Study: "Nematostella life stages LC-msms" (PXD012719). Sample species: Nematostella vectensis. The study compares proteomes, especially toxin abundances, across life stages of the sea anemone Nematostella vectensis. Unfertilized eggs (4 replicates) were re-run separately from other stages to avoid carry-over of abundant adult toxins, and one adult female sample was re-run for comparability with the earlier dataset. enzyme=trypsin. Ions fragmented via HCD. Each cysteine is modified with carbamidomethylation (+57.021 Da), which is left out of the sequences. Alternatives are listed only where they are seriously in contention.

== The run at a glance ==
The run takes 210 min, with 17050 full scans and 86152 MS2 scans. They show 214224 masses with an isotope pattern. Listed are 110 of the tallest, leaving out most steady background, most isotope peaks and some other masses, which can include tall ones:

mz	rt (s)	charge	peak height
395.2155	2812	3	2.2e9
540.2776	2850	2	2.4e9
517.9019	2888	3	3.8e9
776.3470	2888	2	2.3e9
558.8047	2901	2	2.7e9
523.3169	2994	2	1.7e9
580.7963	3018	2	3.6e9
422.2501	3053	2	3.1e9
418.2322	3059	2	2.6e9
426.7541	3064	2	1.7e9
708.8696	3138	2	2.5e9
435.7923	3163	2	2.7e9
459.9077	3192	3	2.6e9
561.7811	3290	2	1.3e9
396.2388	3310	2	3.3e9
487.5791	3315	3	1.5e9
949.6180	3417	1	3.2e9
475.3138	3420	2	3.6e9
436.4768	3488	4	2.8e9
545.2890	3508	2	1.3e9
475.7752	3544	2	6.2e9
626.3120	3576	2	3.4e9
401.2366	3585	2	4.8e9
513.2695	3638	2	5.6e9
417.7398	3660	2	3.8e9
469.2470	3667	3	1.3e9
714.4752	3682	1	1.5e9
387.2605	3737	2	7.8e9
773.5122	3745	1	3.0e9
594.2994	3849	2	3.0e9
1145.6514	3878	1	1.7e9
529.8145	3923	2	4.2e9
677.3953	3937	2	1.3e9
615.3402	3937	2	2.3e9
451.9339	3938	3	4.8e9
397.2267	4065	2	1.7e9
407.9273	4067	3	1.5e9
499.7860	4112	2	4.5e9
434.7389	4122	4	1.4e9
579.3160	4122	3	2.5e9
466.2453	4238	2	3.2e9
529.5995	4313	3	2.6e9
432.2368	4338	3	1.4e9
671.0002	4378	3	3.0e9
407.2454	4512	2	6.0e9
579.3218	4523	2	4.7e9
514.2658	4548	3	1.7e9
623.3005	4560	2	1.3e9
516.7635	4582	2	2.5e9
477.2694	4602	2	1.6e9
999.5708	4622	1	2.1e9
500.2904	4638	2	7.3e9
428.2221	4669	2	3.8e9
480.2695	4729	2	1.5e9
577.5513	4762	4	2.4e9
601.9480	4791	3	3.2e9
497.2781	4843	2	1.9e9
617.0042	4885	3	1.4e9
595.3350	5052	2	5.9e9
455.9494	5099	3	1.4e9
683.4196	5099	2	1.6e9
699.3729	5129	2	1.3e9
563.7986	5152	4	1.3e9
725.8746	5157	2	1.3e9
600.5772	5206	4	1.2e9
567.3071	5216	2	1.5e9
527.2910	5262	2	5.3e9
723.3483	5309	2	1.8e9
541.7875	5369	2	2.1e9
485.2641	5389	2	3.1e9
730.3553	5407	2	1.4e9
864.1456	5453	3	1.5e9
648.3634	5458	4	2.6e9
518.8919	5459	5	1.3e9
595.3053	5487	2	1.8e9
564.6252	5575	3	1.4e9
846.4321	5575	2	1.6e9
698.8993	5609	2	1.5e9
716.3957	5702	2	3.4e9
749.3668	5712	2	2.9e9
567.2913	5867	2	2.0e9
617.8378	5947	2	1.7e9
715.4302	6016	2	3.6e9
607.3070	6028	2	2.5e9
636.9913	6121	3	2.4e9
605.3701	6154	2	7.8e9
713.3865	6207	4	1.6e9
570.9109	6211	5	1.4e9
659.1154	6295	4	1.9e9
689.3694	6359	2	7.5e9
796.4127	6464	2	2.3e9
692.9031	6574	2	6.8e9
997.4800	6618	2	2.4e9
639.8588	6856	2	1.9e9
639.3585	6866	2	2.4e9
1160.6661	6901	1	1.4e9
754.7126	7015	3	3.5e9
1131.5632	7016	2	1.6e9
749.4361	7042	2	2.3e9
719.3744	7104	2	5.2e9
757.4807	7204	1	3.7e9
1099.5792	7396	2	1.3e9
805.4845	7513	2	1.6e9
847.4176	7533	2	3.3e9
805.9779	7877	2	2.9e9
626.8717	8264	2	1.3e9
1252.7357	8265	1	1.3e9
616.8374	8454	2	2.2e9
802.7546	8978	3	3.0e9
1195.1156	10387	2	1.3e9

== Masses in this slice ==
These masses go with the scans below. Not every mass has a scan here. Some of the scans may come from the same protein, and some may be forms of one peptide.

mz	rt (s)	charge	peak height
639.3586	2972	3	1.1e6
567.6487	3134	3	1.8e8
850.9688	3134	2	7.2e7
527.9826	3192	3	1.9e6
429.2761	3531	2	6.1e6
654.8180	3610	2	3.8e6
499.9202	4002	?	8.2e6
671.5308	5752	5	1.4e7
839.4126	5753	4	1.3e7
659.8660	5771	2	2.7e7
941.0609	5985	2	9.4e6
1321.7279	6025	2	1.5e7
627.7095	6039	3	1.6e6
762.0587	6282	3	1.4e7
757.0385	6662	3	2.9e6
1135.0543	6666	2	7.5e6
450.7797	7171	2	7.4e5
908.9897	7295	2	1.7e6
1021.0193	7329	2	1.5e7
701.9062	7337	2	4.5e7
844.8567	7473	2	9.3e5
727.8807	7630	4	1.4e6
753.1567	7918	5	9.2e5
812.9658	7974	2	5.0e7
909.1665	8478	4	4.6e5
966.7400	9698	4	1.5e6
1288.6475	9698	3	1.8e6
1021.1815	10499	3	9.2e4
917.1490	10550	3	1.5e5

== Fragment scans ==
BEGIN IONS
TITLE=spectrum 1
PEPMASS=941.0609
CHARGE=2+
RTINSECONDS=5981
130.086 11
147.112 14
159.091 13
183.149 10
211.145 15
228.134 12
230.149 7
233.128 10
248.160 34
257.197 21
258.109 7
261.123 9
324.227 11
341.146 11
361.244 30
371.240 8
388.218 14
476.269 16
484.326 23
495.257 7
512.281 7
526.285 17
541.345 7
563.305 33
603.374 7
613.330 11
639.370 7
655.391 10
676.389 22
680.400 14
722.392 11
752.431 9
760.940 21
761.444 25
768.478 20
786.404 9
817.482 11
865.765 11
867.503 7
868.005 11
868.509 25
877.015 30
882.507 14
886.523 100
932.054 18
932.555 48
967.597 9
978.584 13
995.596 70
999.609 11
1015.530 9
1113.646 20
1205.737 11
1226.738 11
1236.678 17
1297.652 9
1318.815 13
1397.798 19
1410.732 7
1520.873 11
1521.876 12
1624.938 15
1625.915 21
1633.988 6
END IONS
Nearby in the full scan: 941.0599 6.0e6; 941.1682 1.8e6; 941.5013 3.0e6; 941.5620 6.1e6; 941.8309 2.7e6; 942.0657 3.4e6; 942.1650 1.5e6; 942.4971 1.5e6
Putative peptide: KKGGIGNINIPILSDLTK
Reliability: 99%
Other possibilities: -
Ions assigned:
y1-NH3 130.086
y1 147.112
int IP-CO 183.149
int IP 211.145
int NI 228.134
y2-H2O 230.149
y2 248.160
b2 257.197
int IPI 324.227
y3 361.244
b4 371.240
y4 476.269
b5 484.326
int PILSD 526.285
b6 541.345
y5 563.305
b12^2 603.374
int PILSDL 639.370
b7 655.391
y6 676.389
b15-NH3^2 752.431
b15^2 760.940
b15^2 iso1 761.444
b8 768.478
b16^2 817.482
b17^2 868.005
y8-H2O 868.509
y17^2 877.015
b9 882.507
y8 886.523
prec-H2O^2 932.054
prec-NH3^2 932.555
b10-NH3 978.584
b10 995.596
y9 999.609
y10 1113.646
b12 1205.737
y11 1226.738
b13 1318.815
y13 1397.798
b15 1520.873
b15 iso1 1521.876
y16 1624.938
b16 1633.988

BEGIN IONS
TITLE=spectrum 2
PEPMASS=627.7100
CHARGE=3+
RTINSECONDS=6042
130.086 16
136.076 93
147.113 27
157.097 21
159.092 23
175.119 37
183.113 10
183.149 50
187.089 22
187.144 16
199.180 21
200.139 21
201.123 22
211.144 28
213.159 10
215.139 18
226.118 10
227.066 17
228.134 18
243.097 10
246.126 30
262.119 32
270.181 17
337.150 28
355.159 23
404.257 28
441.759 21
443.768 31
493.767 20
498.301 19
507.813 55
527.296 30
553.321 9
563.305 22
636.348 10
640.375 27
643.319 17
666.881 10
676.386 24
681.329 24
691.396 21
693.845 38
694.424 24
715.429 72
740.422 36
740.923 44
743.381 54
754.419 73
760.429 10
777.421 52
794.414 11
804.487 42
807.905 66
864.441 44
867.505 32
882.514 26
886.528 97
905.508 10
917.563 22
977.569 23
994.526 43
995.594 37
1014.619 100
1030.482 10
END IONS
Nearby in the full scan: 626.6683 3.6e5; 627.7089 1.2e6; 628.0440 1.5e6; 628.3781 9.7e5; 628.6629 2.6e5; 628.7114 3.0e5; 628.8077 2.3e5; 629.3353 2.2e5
Putative peptide: unidentified

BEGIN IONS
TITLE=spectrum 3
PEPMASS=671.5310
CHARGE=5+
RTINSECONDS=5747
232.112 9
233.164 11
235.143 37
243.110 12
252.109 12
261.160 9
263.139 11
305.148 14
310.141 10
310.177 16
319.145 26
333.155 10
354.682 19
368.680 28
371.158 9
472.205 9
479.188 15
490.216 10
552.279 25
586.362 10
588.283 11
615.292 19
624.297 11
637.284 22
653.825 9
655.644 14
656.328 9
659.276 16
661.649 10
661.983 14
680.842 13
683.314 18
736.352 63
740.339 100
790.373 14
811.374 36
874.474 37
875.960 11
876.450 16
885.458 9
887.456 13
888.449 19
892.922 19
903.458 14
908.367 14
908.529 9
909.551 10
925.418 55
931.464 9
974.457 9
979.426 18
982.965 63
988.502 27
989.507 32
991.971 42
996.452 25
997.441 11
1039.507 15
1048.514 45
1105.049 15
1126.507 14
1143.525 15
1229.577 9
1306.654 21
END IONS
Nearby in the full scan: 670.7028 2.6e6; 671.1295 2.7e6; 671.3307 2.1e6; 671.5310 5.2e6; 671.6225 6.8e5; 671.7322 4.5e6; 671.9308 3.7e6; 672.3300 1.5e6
Putative peptide: HNHTFVPSSSVIPHEDPTLLFANAGMNQYK isolated at M+2
Reliability: 99%
Other possibilities: -
Ions assigned:
int LF-CO 233.164
int NQ 243.110
b2 252.109
int LF 261.160
b5-H2O^2 310.141
y2 310.177
b5^2 319.145
int FAN 333.155
b6^2 368.680
b3-H2O 371.158
b4-H2O 472.205
int PHED 479.188
b4 490.216
y4 552.279
b11-H2O^2 588.283
b5 637.284
b12^2 653.825
b18^3 661.649
b18^3 iso1 661.983
y5 683.314
b6 736.352
y6 740.339
y7 811.374
b16^2 892.922
y8 925.418
y9-NH3 979.426
b18-H2O^2 982.965
b18^2 991.971
y9 996.452
b19-H2O^2 1039.507
b19^2 1048.514
b20^2 1105.049
y10-NH3 1126.507
y10 1143.525
b12 1306.654

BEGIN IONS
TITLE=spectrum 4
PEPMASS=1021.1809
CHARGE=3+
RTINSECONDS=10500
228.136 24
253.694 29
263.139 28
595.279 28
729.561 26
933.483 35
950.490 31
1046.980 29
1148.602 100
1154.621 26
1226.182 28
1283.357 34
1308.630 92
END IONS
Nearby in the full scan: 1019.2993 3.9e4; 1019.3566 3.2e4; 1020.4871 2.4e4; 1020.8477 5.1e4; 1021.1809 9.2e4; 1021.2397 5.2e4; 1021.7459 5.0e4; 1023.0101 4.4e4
Putative peptide: YVVLFFYPLDFTFVCPTEIIAFSDR isolated at M+2
Reliability: 60%
Other possibilities: another sequence or form, 40%
Ions assigned:
b2 263.139
y5 595.279
y8-NH3 933.483
y8 950.490
y10 1148.602
y11 1308.630

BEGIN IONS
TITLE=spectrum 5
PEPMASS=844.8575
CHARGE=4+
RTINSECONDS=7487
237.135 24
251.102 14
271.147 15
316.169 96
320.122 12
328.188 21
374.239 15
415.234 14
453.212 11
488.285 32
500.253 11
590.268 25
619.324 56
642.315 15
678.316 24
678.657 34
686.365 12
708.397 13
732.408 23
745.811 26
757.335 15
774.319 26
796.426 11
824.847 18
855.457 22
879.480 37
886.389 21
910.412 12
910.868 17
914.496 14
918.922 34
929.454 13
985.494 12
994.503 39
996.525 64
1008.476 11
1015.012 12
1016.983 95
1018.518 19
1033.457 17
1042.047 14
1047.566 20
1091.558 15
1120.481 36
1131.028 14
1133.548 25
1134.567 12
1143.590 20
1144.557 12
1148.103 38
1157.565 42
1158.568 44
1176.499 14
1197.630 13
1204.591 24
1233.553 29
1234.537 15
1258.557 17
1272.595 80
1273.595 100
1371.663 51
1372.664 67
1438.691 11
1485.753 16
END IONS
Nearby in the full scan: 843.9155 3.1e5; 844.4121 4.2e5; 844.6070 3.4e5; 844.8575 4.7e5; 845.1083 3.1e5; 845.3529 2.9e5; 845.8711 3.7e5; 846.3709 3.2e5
Putative peptide: VLPFGMSDNFWEMGDTGPCGPCSEIHYDR isolated at M+2
Reliability: 85%
Other possibilities: another sequence or form, 15%
Ions assigned:
y3 453.212
y4 590.268
y12^2 745.811
y13^2 774.319
y14^2 824.847
y16^2 910.868
y9 1176.499

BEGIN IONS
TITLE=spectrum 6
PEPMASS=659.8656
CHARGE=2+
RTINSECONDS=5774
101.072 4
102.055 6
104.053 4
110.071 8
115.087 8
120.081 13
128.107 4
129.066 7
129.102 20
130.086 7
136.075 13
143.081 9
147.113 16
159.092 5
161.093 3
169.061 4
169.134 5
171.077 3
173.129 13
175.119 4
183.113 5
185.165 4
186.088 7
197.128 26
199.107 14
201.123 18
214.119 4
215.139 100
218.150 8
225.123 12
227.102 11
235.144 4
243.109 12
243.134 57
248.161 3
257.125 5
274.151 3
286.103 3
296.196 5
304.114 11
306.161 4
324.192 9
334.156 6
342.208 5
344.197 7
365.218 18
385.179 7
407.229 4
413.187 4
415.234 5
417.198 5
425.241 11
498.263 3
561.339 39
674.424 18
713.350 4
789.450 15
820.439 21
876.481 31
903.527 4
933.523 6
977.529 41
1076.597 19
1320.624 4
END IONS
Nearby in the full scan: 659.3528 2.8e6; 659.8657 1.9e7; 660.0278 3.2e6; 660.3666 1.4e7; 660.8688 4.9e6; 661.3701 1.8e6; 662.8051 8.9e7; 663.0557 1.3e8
Putative peptide: EIVTSDLPVFAK
Reliability: 99%
Other possibilities: -
Ions assigned:
a1 102.055
Imm-F 120.081
y1-H2O 129.102
y1-NH3 130.086
y1 147.113
int PV-CO 169.134
int PV 197.128
y2-NH3 201.123
a2 215.139
y2 218.150
b2-H2O 225.123
b2 243.134
int TSD-H2O 286.103
int TSD 304.114
b3-H2O 324.192
int PVF 344.197
y3 365.218
int PVFA 415.234
int TSDL 417.198
b4-H2O 425.241
y5 561.339
y6 674.424
y7 789.450
y8 876.481
y9 977.529
y10 1076.597

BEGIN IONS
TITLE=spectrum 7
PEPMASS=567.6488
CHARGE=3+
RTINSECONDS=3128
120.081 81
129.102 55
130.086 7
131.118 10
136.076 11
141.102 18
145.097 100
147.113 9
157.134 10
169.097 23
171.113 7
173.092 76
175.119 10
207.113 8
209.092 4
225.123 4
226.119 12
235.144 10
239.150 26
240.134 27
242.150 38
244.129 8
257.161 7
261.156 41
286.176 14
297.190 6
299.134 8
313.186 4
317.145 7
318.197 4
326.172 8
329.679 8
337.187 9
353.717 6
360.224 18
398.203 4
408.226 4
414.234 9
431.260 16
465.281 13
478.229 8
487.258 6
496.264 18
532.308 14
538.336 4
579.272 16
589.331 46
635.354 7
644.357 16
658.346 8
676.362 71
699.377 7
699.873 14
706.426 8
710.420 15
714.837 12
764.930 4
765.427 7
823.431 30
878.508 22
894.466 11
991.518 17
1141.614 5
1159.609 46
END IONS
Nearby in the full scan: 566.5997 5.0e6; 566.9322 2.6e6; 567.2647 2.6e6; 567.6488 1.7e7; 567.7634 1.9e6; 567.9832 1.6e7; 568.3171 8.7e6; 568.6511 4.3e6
Putative peptide: TAIQKPAPAFSGTAVNK
Reliability: 99%
Other possibilities: -
Ions assigned:
Imm-F 120.081
y1-H2O 129.102
y1-NH3 130.086
int PA-CO 141.102
a2 145.097
y1 147.113
int PA 169.097
int AV 171.113
b2 173.092
int APA 240.134
int IQ 242.150
y2-NH3 244.129
int QK 257.161
y2 261.156
b3 286.176
int KPA 297.190
int AIQ 313.186
int SGTA 317.145
y7-H2O^2 329.679
int PAPA 337.187
y3 360.224
b4 414.234
y4 431.260
y10-H2O^2 487.258
y10^2 496.264
y5 532.308
y6 589.331
y13-H2O^2 635.354
y13^2 644.357
y7-H2O 658.346
y7 676.362
y14-H2O^2 699.377
y14-NH3^2 699.873
b7 710.420
y15^2 764.930
y15^2 iso1 765.427
y8 823.431
b9 878.508
y9 894.466
y10 991.518
y12 1159.609

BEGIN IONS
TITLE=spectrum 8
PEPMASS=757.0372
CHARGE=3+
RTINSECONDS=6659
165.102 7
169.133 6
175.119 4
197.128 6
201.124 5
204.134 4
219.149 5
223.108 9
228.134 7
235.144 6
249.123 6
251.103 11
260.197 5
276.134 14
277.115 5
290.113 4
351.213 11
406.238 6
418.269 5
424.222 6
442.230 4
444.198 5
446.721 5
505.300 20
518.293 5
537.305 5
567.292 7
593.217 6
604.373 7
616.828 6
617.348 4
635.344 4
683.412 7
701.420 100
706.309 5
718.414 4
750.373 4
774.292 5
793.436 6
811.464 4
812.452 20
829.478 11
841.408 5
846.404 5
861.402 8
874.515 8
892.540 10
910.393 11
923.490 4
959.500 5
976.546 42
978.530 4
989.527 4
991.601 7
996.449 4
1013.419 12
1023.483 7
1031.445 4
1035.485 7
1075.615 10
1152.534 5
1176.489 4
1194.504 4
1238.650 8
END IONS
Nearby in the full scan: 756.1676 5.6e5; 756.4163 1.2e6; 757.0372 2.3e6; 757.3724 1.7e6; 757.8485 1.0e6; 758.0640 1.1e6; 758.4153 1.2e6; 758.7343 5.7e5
Putative peptide: YSYSSDALGSYVFQPVSGTIK
Reliability: 99%
Other possibilities: -
Ions assigned:
int PV-CO 169.133
int PV 197.128
y4-NH3^2 201.124
a2 223.108
b2 251.103
y2 260.197
int FQ 276.134
y7^2 351.213
y8-H2O^2 406.238
y4 418.269
int PVSGT 442.230
y5 505.300
y7-H2O 683.412
y7 701.420
b7 774.292
y8-H2O 811.464
y8-NH3 812.452
y8 829.478
y9 976.546
b10-H2O 1013.419
y10 1075.615
b11-H2O 1176.489
b11 1194.504

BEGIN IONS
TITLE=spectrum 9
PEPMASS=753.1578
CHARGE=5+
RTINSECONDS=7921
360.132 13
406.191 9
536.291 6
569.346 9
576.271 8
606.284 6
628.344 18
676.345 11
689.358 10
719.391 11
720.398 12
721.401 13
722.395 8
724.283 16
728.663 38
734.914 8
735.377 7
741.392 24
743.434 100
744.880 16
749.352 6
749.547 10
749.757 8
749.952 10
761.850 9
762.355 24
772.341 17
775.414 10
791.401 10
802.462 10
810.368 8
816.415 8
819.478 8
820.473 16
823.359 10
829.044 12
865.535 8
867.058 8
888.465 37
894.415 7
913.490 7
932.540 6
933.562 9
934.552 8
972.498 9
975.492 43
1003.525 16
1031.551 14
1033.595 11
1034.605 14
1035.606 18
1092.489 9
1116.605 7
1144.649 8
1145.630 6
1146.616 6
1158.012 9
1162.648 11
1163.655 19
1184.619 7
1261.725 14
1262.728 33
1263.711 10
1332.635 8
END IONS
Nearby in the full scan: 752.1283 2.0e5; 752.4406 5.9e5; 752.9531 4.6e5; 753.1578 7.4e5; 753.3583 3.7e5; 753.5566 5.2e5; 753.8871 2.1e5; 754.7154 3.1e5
Putative peptide: HNDLEDVGKDVYHHTFFEMLGNWSFGDFFKK isolated at M+2
Reliability: 90%
Other possibilities: -
Ions assigned:
y4 569.346
b6 724.283
b18^3 728.663
y6 741.392
prec-NH3^5 749.352
prec-NH3^5 iso1 749.547
b13^2 761.850
b13^2 iso1 762.355
b19^3 772.341
b7 823.359
b21^3 829.044
b22^3 867.058
y7 888.465
y8 975.492
b18^2 1092.489
b19^2 1158.012
y11 1332.635

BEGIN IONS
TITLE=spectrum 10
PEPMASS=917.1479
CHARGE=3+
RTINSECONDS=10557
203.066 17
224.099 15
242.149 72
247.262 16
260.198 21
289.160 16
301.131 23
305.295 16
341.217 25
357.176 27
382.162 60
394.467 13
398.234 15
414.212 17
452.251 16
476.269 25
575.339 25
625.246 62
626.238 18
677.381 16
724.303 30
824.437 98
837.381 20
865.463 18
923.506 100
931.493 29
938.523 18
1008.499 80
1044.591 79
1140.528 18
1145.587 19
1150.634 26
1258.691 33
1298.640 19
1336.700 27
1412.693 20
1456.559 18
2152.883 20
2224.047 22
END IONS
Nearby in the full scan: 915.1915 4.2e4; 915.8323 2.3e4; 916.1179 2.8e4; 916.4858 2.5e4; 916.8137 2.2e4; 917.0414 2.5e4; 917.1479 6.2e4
Putative peptide: ALVNMDDPTVLEIWNLVFIQFNR isolated at M+2
Reliability: 90%
Other possibilities: -
Ions assigned:
y2 289.160
b4 398.234
int IWN 414.212
y5 677.381
y6 824.437
y7 923.506
y9 1150.634
b12 1298.640
y10 1336.700

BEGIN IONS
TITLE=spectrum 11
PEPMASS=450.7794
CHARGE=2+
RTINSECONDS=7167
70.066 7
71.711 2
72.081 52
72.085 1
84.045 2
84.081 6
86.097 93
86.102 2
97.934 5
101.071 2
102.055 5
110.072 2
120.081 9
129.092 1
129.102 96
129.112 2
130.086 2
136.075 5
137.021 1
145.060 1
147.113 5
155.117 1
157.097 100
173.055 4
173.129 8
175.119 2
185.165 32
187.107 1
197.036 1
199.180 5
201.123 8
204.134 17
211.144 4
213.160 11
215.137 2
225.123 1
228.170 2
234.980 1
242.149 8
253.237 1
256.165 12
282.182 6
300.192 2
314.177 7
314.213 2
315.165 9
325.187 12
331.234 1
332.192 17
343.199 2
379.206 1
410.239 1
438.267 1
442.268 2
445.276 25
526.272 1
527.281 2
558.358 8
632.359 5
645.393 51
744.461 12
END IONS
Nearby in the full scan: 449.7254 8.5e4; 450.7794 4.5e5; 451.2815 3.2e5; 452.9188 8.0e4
Putative peptide: [Carbamyl]-LVSIIQGK
Reliability: 90%
Other possibilities: -
Ions assigned:
Imm-V 72.081
Imm-Q-NH3 84.045
Imm-K-NH3 84.081
Imm-L/I 86.097
Imm-Q 101.071
a1 129.102
y1-NH3 130.086
y1 147.113
b1 157.097
int SI-CO 173.129
y2-NH3 187.107
int SI 201.123
y2 204.134
a2 228.170
int IQ 242.149
b2 256.165
int VSI-H2O 282.182
int VSI 300.192
y3-NH3 315.165
b3-H2O 325.187
y3 332.192
b3 343.199
b4-H2O 438.267
prec-NH3^2 442.268
y4 445.276
y5 558.358
y6 645.393
y7 744.461

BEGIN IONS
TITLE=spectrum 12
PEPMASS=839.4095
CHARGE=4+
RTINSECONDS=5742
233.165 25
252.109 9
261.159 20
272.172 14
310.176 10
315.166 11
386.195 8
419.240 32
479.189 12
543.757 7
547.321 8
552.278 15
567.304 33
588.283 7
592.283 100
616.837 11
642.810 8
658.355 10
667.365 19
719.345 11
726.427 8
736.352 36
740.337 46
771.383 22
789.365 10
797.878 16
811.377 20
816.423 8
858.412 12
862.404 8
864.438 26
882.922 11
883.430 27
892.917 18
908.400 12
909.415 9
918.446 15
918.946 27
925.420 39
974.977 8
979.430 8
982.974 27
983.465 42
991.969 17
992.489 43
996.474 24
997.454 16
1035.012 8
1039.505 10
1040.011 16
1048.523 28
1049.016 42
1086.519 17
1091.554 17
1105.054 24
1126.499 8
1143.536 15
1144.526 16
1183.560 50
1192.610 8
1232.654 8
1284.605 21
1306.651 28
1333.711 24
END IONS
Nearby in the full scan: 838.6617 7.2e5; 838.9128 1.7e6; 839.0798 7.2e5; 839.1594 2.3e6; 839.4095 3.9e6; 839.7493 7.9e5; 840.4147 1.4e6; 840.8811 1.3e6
Putative peptide: HNHTFVPSSSVIPHEDPTLLFANAGMNQYK isolated at M+3
Reliability: 85%
Other possibilities: another sequence or form, 15%
Ions assigned:
b2 252.109
y2 310.176
int PHED 479.189
y4 552.278
b11-H2O^2 588.283
b6 736.352
y6 740.337
y7 811.377
b16^2 892.917
y8-NH3 908.400
y8 925.420
y17^2 974.977
y9-NH3 979.430
b18-H2O^2 982.974
b18-NH3^2 983.465
b18^2 991.969
b19-H2O^2 1039.505
b19-NH3^2 1040.011
b19^2 1048.523
b19^2 iso1 1049.016
b20^2 1105.054
y10-NH3 1126.499
y10 1143.536
b12 1306.651

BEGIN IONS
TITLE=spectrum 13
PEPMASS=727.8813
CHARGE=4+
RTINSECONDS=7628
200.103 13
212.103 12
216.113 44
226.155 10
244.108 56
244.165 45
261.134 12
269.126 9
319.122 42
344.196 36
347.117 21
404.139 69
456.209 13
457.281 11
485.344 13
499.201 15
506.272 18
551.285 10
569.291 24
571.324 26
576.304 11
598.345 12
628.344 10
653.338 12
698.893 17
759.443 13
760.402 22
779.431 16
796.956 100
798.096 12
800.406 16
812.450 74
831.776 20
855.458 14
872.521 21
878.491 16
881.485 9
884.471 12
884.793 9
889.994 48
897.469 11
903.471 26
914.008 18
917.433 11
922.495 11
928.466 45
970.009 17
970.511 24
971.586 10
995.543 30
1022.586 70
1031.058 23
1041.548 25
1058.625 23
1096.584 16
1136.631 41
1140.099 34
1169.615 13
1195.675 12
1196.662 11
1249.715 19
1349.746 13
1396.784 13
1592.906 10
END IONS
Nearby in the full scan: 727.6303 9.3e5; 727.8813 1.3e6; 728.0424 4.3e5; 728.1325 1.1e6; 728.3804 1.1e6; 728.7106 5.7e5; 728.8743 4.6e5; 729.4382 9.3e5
Putative peptide: not identified

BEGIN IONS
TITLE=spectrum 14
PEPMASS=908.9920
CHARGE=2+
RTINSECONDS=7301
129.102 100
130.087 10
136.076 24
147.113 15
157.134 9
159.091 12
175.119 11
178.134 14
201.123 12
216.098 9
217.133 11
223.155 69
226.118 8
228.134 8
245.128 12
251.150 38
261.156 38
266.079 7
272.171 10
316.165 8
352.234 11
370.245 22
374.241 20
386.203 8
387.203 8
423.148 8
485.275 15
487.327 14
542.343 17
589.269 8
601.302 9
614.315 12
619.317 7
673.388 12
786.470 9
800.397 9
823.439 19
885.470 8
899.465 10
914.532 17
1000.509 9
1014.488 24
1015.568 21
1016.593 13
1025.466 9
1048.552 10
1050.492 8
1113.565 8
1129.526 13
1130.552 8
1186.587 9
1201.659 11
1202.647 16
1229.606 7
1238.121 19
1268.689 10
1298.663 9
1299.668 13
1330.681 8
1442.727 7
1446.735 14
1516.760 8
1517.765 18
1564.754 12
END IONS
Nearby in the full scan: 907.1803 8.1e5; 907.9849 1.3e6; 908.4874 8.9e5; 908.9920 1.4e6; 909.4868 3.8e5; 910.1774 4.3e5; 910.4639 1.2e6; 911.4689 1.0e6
Putative peptide: GLKADEWTGAIADILGGK isolated at M+2
Reliability: 99%
Other possibilities: -
Ions assigned:
y1-H2O 129.102
y1-NH3 130.087
y1 147.113
Imm-W 159.091
int LGG 228.134
y3 261.156
b4-H2O 352.234
b4 370.245
y4 374.241
b5 485.275
y5 487.327
b6 614.315
y7 673.388
y8 786.470
b7 800.397
prec-NH3^2 899.465
y10 914.532
y11 1015.568
y12 1201.659
y15 1516.760
y15 iso1 1517.765

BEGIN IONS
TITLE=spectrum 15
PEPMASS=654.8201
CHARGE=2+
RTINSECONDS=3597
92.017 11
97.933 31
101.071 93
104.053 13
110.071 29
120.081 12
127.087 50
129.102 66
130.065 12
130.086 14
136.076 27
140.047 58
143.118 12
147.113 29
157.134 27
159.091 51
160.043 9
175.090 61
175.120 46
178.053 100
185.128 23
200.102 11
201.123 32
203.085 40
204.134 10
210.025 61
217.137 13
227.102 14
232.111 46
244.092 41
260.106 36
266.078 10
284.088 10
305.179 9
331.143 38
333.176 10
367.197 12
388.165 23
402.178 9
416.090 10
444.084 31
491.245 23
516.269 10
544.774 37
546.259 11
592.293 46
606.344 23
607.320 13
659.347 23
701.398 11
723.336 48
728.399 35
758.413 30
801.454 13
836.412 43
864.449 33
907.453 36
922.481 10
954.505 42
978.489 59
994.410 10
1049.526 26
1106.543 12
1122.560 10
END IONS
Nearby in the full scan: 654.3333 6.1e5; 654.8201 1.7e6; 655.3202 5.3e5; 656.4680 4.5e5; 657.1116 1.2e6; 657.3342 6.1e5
Putative peptide: AMQAALMTSAADK
Reliability: 99%
Other possibilities: -
Ions assigned:
Imm-Q 101.071
Imm-M 104.053
y1-H2O 129.102
y1-NH3 130.086
y1 147.113
a2 175.090
b2 203.085
b3 331.143
y3 333.176
b4 402.178
y5 491.245
y11-H2O^2 544.774
y6 592.293
y7 723.336
y8 836.412
y9 907.453
y10 978.489
y11 1106.543

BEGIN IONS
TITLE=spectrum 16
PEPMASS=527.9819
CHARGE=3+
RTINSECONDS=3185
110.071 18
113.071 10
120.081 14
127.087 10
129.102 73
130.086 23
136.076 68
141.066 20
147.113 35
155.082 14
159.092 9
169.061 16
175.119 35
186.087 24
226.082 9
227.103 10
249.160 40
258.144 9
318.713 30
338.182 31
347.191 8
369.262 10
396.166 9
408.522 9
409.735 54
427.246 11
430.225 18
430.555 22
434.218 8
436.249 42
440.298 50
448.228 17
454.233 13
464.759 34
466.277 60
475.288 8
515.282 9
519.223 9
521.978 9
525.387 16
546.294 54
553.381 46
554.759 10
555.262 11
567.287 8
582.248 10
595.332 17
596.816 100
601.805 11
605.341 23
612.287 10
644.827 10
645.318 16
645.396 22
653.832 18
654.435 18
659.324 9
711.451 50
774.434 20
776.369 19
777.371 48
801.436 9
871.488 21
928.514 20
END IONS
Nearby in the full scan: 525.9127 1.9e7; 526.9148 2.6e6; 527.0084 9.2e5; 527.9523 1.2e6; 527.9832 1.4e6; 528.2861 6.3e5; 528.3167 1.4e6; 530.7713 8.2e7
Putative peptide: RIVALTGPEGLKAEK
Reliability: 99%
Other possibilities: -
Ions assigned:
b2-NH3^2 127.087
y1-H2O 129.102
y1-NH3 130.086
y1 147.113
y2-H2O 258.144
b6-H2O^2 318.713
y3 347.191
b3 369.262
y8-H2O^2 427.246
y8^2 436.249
b4 440.298
y9^2 464.759
y4 475.288
y10^2 515.282
prec-H2O^3 521.978
a5 525.387
b5 553.381
y6 645.396
b6 654.435
b7 711.451
y7 774.434
y8 871.488
y9 928.514

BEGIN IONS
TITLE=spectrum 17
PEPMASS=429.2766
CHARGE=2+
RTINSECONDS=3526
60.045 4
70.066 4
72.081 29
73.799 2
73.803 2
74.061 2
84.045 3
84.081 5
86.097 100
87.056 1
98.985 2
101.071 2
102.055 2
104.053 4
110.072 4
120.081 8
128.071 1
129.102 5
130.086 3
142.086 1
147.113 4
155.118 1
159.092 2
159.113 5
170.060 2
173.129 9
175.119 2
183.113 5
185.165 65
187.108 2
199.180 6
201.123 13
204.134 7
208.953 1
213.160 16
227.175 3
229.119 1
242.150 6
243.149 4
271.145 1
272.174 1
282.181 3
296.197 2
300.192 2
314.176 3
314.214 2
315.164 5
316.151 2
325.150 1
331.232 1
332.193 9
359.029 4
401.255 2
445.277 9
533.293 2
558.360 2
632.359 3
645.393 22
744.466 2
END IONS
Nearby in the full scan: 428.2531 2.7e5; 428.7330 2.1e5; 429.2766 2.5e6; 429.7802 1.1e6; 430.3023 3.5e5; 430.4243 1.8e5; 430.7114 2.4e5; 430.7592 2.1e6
Against scan 11, the neutral mass is about 43.01 Da lighter. Shared peaks include that scan's y1, y2, y3, y4, y5, y6 and y7. Moved by the same mass: that scan's b2 to 213.160, b3 to 300.192.
Putative peptide: LVSIIQGK
Reliability: 99%
Other possibilities: -
Ions assigned:
Imm-S 60.045
Imm-V 72.081
Imm-Q-NH3 84.045
Imm-K-NH3 84.081
Imm-L/I 86.097
Imm-Q 101.071
y1-H2O 129.102
y1-NH3 130.086
y1 147.113
int SI-CO 173.129
int SI-H2O 183.113
a2 185.165
y2-NH3 187.108
int II-CO 199.180
int SI 201.123
y2 204.134
b2 213.160
int II 227.175
int IQ 242.150
b3-H2O 282.181
b3 300.192
y3-NH3 315.164
y3 332.193
y4 445.277
y5 558.360
y6 645.393
y7 744.466

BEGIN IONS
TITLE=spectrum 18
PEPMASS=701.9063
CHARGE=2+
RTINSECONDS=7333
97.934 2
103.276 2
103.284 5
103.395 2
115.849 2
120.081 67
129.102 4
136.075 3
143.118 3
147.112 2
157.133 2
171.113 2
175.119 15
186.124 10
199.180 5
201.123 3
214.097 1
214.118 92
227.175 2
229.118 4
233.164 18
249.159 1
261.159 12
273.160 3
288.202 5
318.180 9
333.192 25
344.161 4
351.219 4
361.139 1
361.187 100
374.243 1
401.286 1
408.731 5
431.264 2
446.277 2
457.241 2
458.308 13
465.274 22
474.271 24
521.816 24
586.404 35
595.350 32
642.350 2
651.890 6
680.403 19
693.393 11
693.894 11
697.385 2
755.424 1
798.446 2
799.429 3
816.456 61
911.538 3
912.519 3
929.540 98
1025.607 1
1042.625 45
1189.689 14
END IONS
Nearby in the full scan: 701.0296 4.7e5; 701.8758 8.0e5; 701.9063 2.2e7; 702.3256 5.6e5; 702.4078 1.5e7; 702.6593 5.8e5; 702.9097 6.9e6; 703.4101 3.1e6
Putative peptide: [Carbamyl]-GLFIIDDKGILR
Reliability: 85%
Other possibilities: another sequence or form, 15%
Ions assigned:
Imm-F 120.081
int GI-CO 143.118
int GI 171.113
y1 175.119
a2 186.124
int II-CO 199.180
int ID-CO 201.123
b2 214.118
int II 227.175
int ID 229.118
int LF-CO 233.164
int LF 261.159
y2 288.202
a3 333.192
y6^2 351.219
b3 361.187
int LFI 374.243
y3 401.286
y7^2 408.731
a4 446.277
y4 458.308
y8^2 465.274
b4 474.271
y9^2 521.816
y5 586.404
y10^2 595.350
y11^2 651.890
prec-NH3^2 693.393
prec-NH3^2 iso1 693.894
y7-H2O 798.446
y7-NH3 799.429
y7 816.456
y8-H2O 911.538
y8-NH3 912.519
y8 929.540
y9-NH3 1025.607
y9 1042.625
y10 1189.689

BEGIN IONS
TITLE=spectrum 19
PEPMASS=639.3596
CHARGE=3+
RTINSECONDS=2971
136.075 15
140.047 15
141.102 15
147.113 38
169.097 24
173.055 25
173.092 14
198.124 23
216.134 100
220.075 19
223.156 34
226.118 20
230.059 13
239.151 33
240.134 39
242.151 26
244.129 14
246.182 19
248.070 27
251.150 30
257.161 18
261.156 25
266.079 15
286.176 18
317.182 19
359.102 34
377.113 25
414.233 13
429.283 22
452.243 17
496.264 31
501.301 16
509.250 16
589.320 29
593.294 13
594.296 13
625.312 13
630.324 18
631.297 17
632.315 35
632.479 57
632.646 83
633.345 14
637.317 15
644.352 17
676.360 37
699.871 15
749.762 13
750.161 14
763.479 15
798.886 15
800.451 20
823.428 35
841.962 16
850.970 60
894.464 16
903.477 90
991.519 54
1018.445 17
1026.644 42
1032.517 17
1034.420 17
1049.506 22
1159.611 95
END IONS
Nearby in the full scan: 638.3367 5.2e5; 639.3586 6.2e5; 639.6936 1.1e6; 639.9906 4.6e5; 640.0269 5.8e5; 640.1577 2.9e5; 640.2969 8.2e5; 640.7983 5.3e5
Against scan 7, the neutral mass is about 215.13 Da heavier. Recurring here: scan 7's y2, y7, y8, y9, y10, y10^2, y12 and y13^2. Shifted by that mass: that scan's b3 to 501.301 (b5 here).
Putative peptide: SKTAIQKPAPAFSGTAVNK
Reliability: 99%
Other possibilities: -
Ions assigned:
int PA-CO 141.102
y1 147.113
int PA 169.097
int TA 173.092
b2-H2O 198.124
b2 216.134
int APA 240.134
b5-H2O^2 242.151
y2-NH3 244.129
int QK 257.161
y2 261.156
int TAI 286.176
b3 317.182
y4-NH3 414.233
y10^2 496.264
b5 501.301
y13^2 644.352
y7 676.360
y14-NH3^2 699.871
y16^2 800.451
y8 823.428
y17-H2O^2 841.962
y17^2 850.970
y9 894.464
y10 991.519
y12 1159.611

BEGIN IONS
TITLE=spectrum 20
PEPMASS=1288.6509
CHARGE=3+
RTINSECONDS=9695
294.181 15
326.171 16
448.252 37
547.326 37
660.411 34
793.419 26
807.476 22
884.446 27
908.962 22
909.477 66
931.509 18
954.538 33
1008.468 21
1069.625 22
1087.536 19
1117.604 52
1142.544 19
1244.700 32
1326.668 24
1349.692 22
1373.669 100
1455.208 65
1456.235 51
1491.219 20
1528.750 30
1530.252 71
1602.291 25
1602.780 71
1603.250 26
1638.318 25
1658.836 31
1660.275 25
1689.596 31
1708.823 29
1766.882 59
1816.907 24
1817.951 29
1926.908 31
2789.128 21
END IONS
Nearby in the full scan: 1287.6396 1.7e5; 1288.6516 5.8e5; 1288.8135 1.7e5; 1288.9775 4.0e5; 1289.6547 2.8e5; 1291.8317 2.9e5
Putative peptide: GKYVVLFFYPLDFTFVCPTEIIAFSDRVDEFK isolated at M+1
Reliability: 90%
Other possibilities: -
Ions assigned:
y2 294.181
int PLD 326.171
b4 448.252
b5 547.326
b6 660.411
y6 793.419
b7 807.476
b8 954.538
b9 1117.604
y9 1142.544
y11 1326.668
y23^2 1373.669
y24^2 1455.208
y25^2 1528.750
y26^2 1602.291
y26^2 iso1 1602.780
y27^2 1658.836
y15 1766.882
y16 1926.908

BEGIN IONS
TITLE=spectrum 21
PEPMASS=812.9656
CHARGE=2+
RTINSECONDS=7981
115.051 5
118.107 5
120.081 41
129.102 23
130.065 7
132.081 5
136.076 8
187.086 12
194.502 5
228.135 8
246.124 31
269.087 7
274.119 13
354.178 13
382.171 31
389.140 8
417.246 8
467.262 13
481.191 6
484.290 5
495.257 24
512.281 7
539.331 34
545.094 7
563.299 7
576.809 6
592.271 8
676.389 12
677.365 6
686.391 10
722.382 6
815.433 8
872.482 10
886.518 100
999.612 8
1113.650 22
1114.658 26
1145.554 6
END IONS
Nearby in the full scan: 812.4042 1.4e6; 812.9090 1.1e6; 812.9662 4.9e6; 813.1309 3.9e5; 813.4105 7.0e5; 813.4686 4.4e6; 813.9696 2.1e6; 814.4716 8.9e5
Against scan 1, this peptide measures about 256.19 Da lighter. The peaks in common include scan 1's y5, y6, y8, y9 and y10. Shifted by that mass: scan 1's b4 to 115.051 (b2 here), b5 to 228.135 (b3 here), b8 to 512.281 (b6 here).
Putative peptide: GGIGNINIPILSDLTK
Reliability: 90%
Other possibilities: -
Ions assigned:
b2 115.051
y1-H2O 129.102
b3 228.135
b5-NH3 382.171
a6 484.290
b6-NH3 495.257
b6 512.281
y5 563.299
y6 676.389
b8-NH3 722.382
y8 886.518
y9 999.612
y10 1113.650
y10 iso1 1114.658

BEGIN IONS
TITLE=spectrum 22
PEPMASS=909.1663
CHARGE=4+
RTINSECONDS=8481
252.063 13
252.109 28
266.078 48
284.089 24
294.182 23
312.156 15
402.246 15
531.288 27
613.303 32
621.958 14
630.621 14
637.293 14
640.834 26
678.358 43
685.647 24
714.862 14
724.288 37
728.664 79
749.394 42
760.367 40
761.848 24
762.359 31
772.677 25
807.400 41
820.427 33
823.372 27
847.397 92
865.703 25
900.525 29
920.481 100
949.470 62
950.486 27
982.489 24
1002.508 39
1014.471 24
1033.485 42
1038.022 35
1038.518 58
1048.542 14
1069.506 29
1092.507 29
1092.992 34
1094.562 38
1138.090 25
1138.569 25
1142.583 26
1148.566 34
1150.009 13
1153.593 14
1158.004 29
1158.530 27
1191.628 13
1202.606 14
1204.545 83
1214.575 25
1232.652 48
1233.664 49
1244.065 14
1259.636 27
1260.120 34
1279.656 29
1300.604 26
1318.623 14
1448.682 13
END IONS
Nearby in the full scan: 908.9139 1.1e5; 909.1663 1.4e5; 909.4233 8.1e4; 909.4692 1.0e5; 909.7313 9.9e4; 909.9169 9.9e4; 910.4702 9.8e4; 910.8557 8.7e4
Putative peptide: HNDLEDVGKDVYHHTFFEMLGNWSFGDFFK isolated at M+2
Reliability: 90%
Other possibilities: -
Ions assigned:
b2 252.109
y2 294.182
y5 613.303
b17^3 685.647
b6 724.288
b18^3 728.664
y6 760.367
b13^2 761.848
b7 823.372
y7 847.397
y8 1033.485
b18^2 1092.507
b19^2 1158.004
y10 1204.545
b20^2 1214.575
y11-NH3 1300.604
y12 1448.682

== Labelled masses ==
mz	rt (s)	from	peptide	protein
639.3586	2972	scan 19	SKTAIQKPAPAFSGTAVNK	thioredoxin-dependent peroxiredoxin (A7RK73)
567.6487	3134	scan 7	TAIQKPAPAFSGTAVNK	thioredoxin-dependent peroxiredoxin (A7RK73)
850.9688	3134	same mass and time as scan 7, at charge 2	TAIQKPAPAFSGTAVNK	thioredoxin-dependent peroxiredoxin (A7RK73)
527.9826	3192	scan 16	RIVALTGPEGLKAEK	Alanine--tRNA ligase (A7SHU9)
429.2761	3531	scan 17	LVSIIQGK	Alanine--tRNA ligase (A7SHU9)
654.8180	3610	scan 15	AMQAALMTSAADK	Alanine--tRNA ligase (A7SHU9)
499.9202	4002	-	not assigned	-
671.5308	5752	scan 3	HNHTFVPSSSVIPHEDPTLLFANAGMNQYK isolated at M+2	Alanine--tRNA ligase (A7SHU9)
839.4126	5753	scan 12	HNHTFVPSSSVIPHEDPTLLFANAGMNQYK isolated at M+3	Alanine--tRNA ligase (A7SHU9)
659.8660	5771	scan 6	EIVTSDLPVFAK	Alanine--tRNA ligase (A7SHU9)
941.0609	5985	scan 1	KKGGIGNINIPILSDLTK	thioredoxin-dependent peroxiredoxin (A7RK73)
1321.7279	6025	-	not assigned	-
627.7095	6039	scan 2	not assigned	-
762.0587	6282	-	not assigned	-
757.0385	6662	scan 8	YSYSSDALGSYVFQPVSGTIK	Alanine--tRNA ligase (A7SHU9)
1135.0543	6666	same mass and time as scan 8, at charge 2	YSYSSDALGSYVFQPVSGTIK	Alanine--tRNA ligase (A7SHU9)
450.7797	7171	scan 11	[Carbamyl]-LVSIIQGK	Alanine--tRNA ligase (A7SHU9)
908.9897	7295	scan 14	GLKADEWTGAIADILGGK isolated at M+2	Alanine--tRNA ligase (A7SHU9)
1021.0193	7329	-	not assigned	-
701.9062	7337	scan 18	[Carbamyl]-GLFIIDDKGILR	thioredoxin-dependent peroxiredoxin (A7RK73)
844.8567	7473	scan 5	VLPFGMSDNFWEMGDTGPCGPCSEIHYDR isolated at M+2	Alanine--tRNA ligase (A7SHU9)
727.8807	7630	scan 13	not assigned	-
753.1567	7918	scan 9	HNDLEDVGKDVYHHTFFEMLGNWSFGDFFKK isolated at M+2	Alanine--tRNA ligase (A7SHU9)
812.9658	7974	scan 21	GGIGNINIPILSDLTK	thioredoxin-dependent peroxiredoxin (A7RK73)
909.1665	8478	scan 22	HNDLEDVGKDVYHHTFFEMLGNWSFGDFFK isolated at M+2	Alanine--tRNA ligase (A7SHU9)
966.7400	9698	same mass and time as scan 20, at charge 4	GKYVVLFFYPLDFTFVCPTEIIAFSDRVDEFK isolated at M+1	thioredoxin-dependent peroxiredoxin (A7RK73)
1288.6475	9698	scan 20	GKYVVLFFYPLDFTFVCPTEIIAFSDRVDEFK isolated at M+1	thioredoxin-dependent peroxiredoxin (A7RK73)
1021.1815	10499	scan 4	YVVLFFYPLDFTFVCPTEIIAFSDR isolated at M+2 (uncertain)	thioredoxin-dependent peroxiredoxin (A7RK73), if the peptide is right
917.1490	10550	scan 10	ALVNMDDPTVLEIWNLVFIQFNR isolated at M+2	Alanine--tRNA ligase (A7SHU9)

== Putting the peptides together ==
- Scans 1, 7, 18, 19, 20 and 21: 6 peptides of thioredoxin-dependent peroxiredoxin (NEMVEDRAFT_v1g198315, A7RK73). These scans cover residues 2-20, 34-65, 91-108 and 127-138 of its 196 residues. Scan 4 may belong here too.
- Scans 3, 5, 6, 8, 9, 10, 11, 12, 14, 15, 16, 17 and 22: 11 peptides of Alanine--tRNA ligase (NEMVEDRAFT_v1g189992, A7SHU9). These scans cover residues 22-51, 83-113, 165-193, 201-223, 246-253, 486-506, 654-665, 745-759, 828-840 and 909-926 of its 961 residues.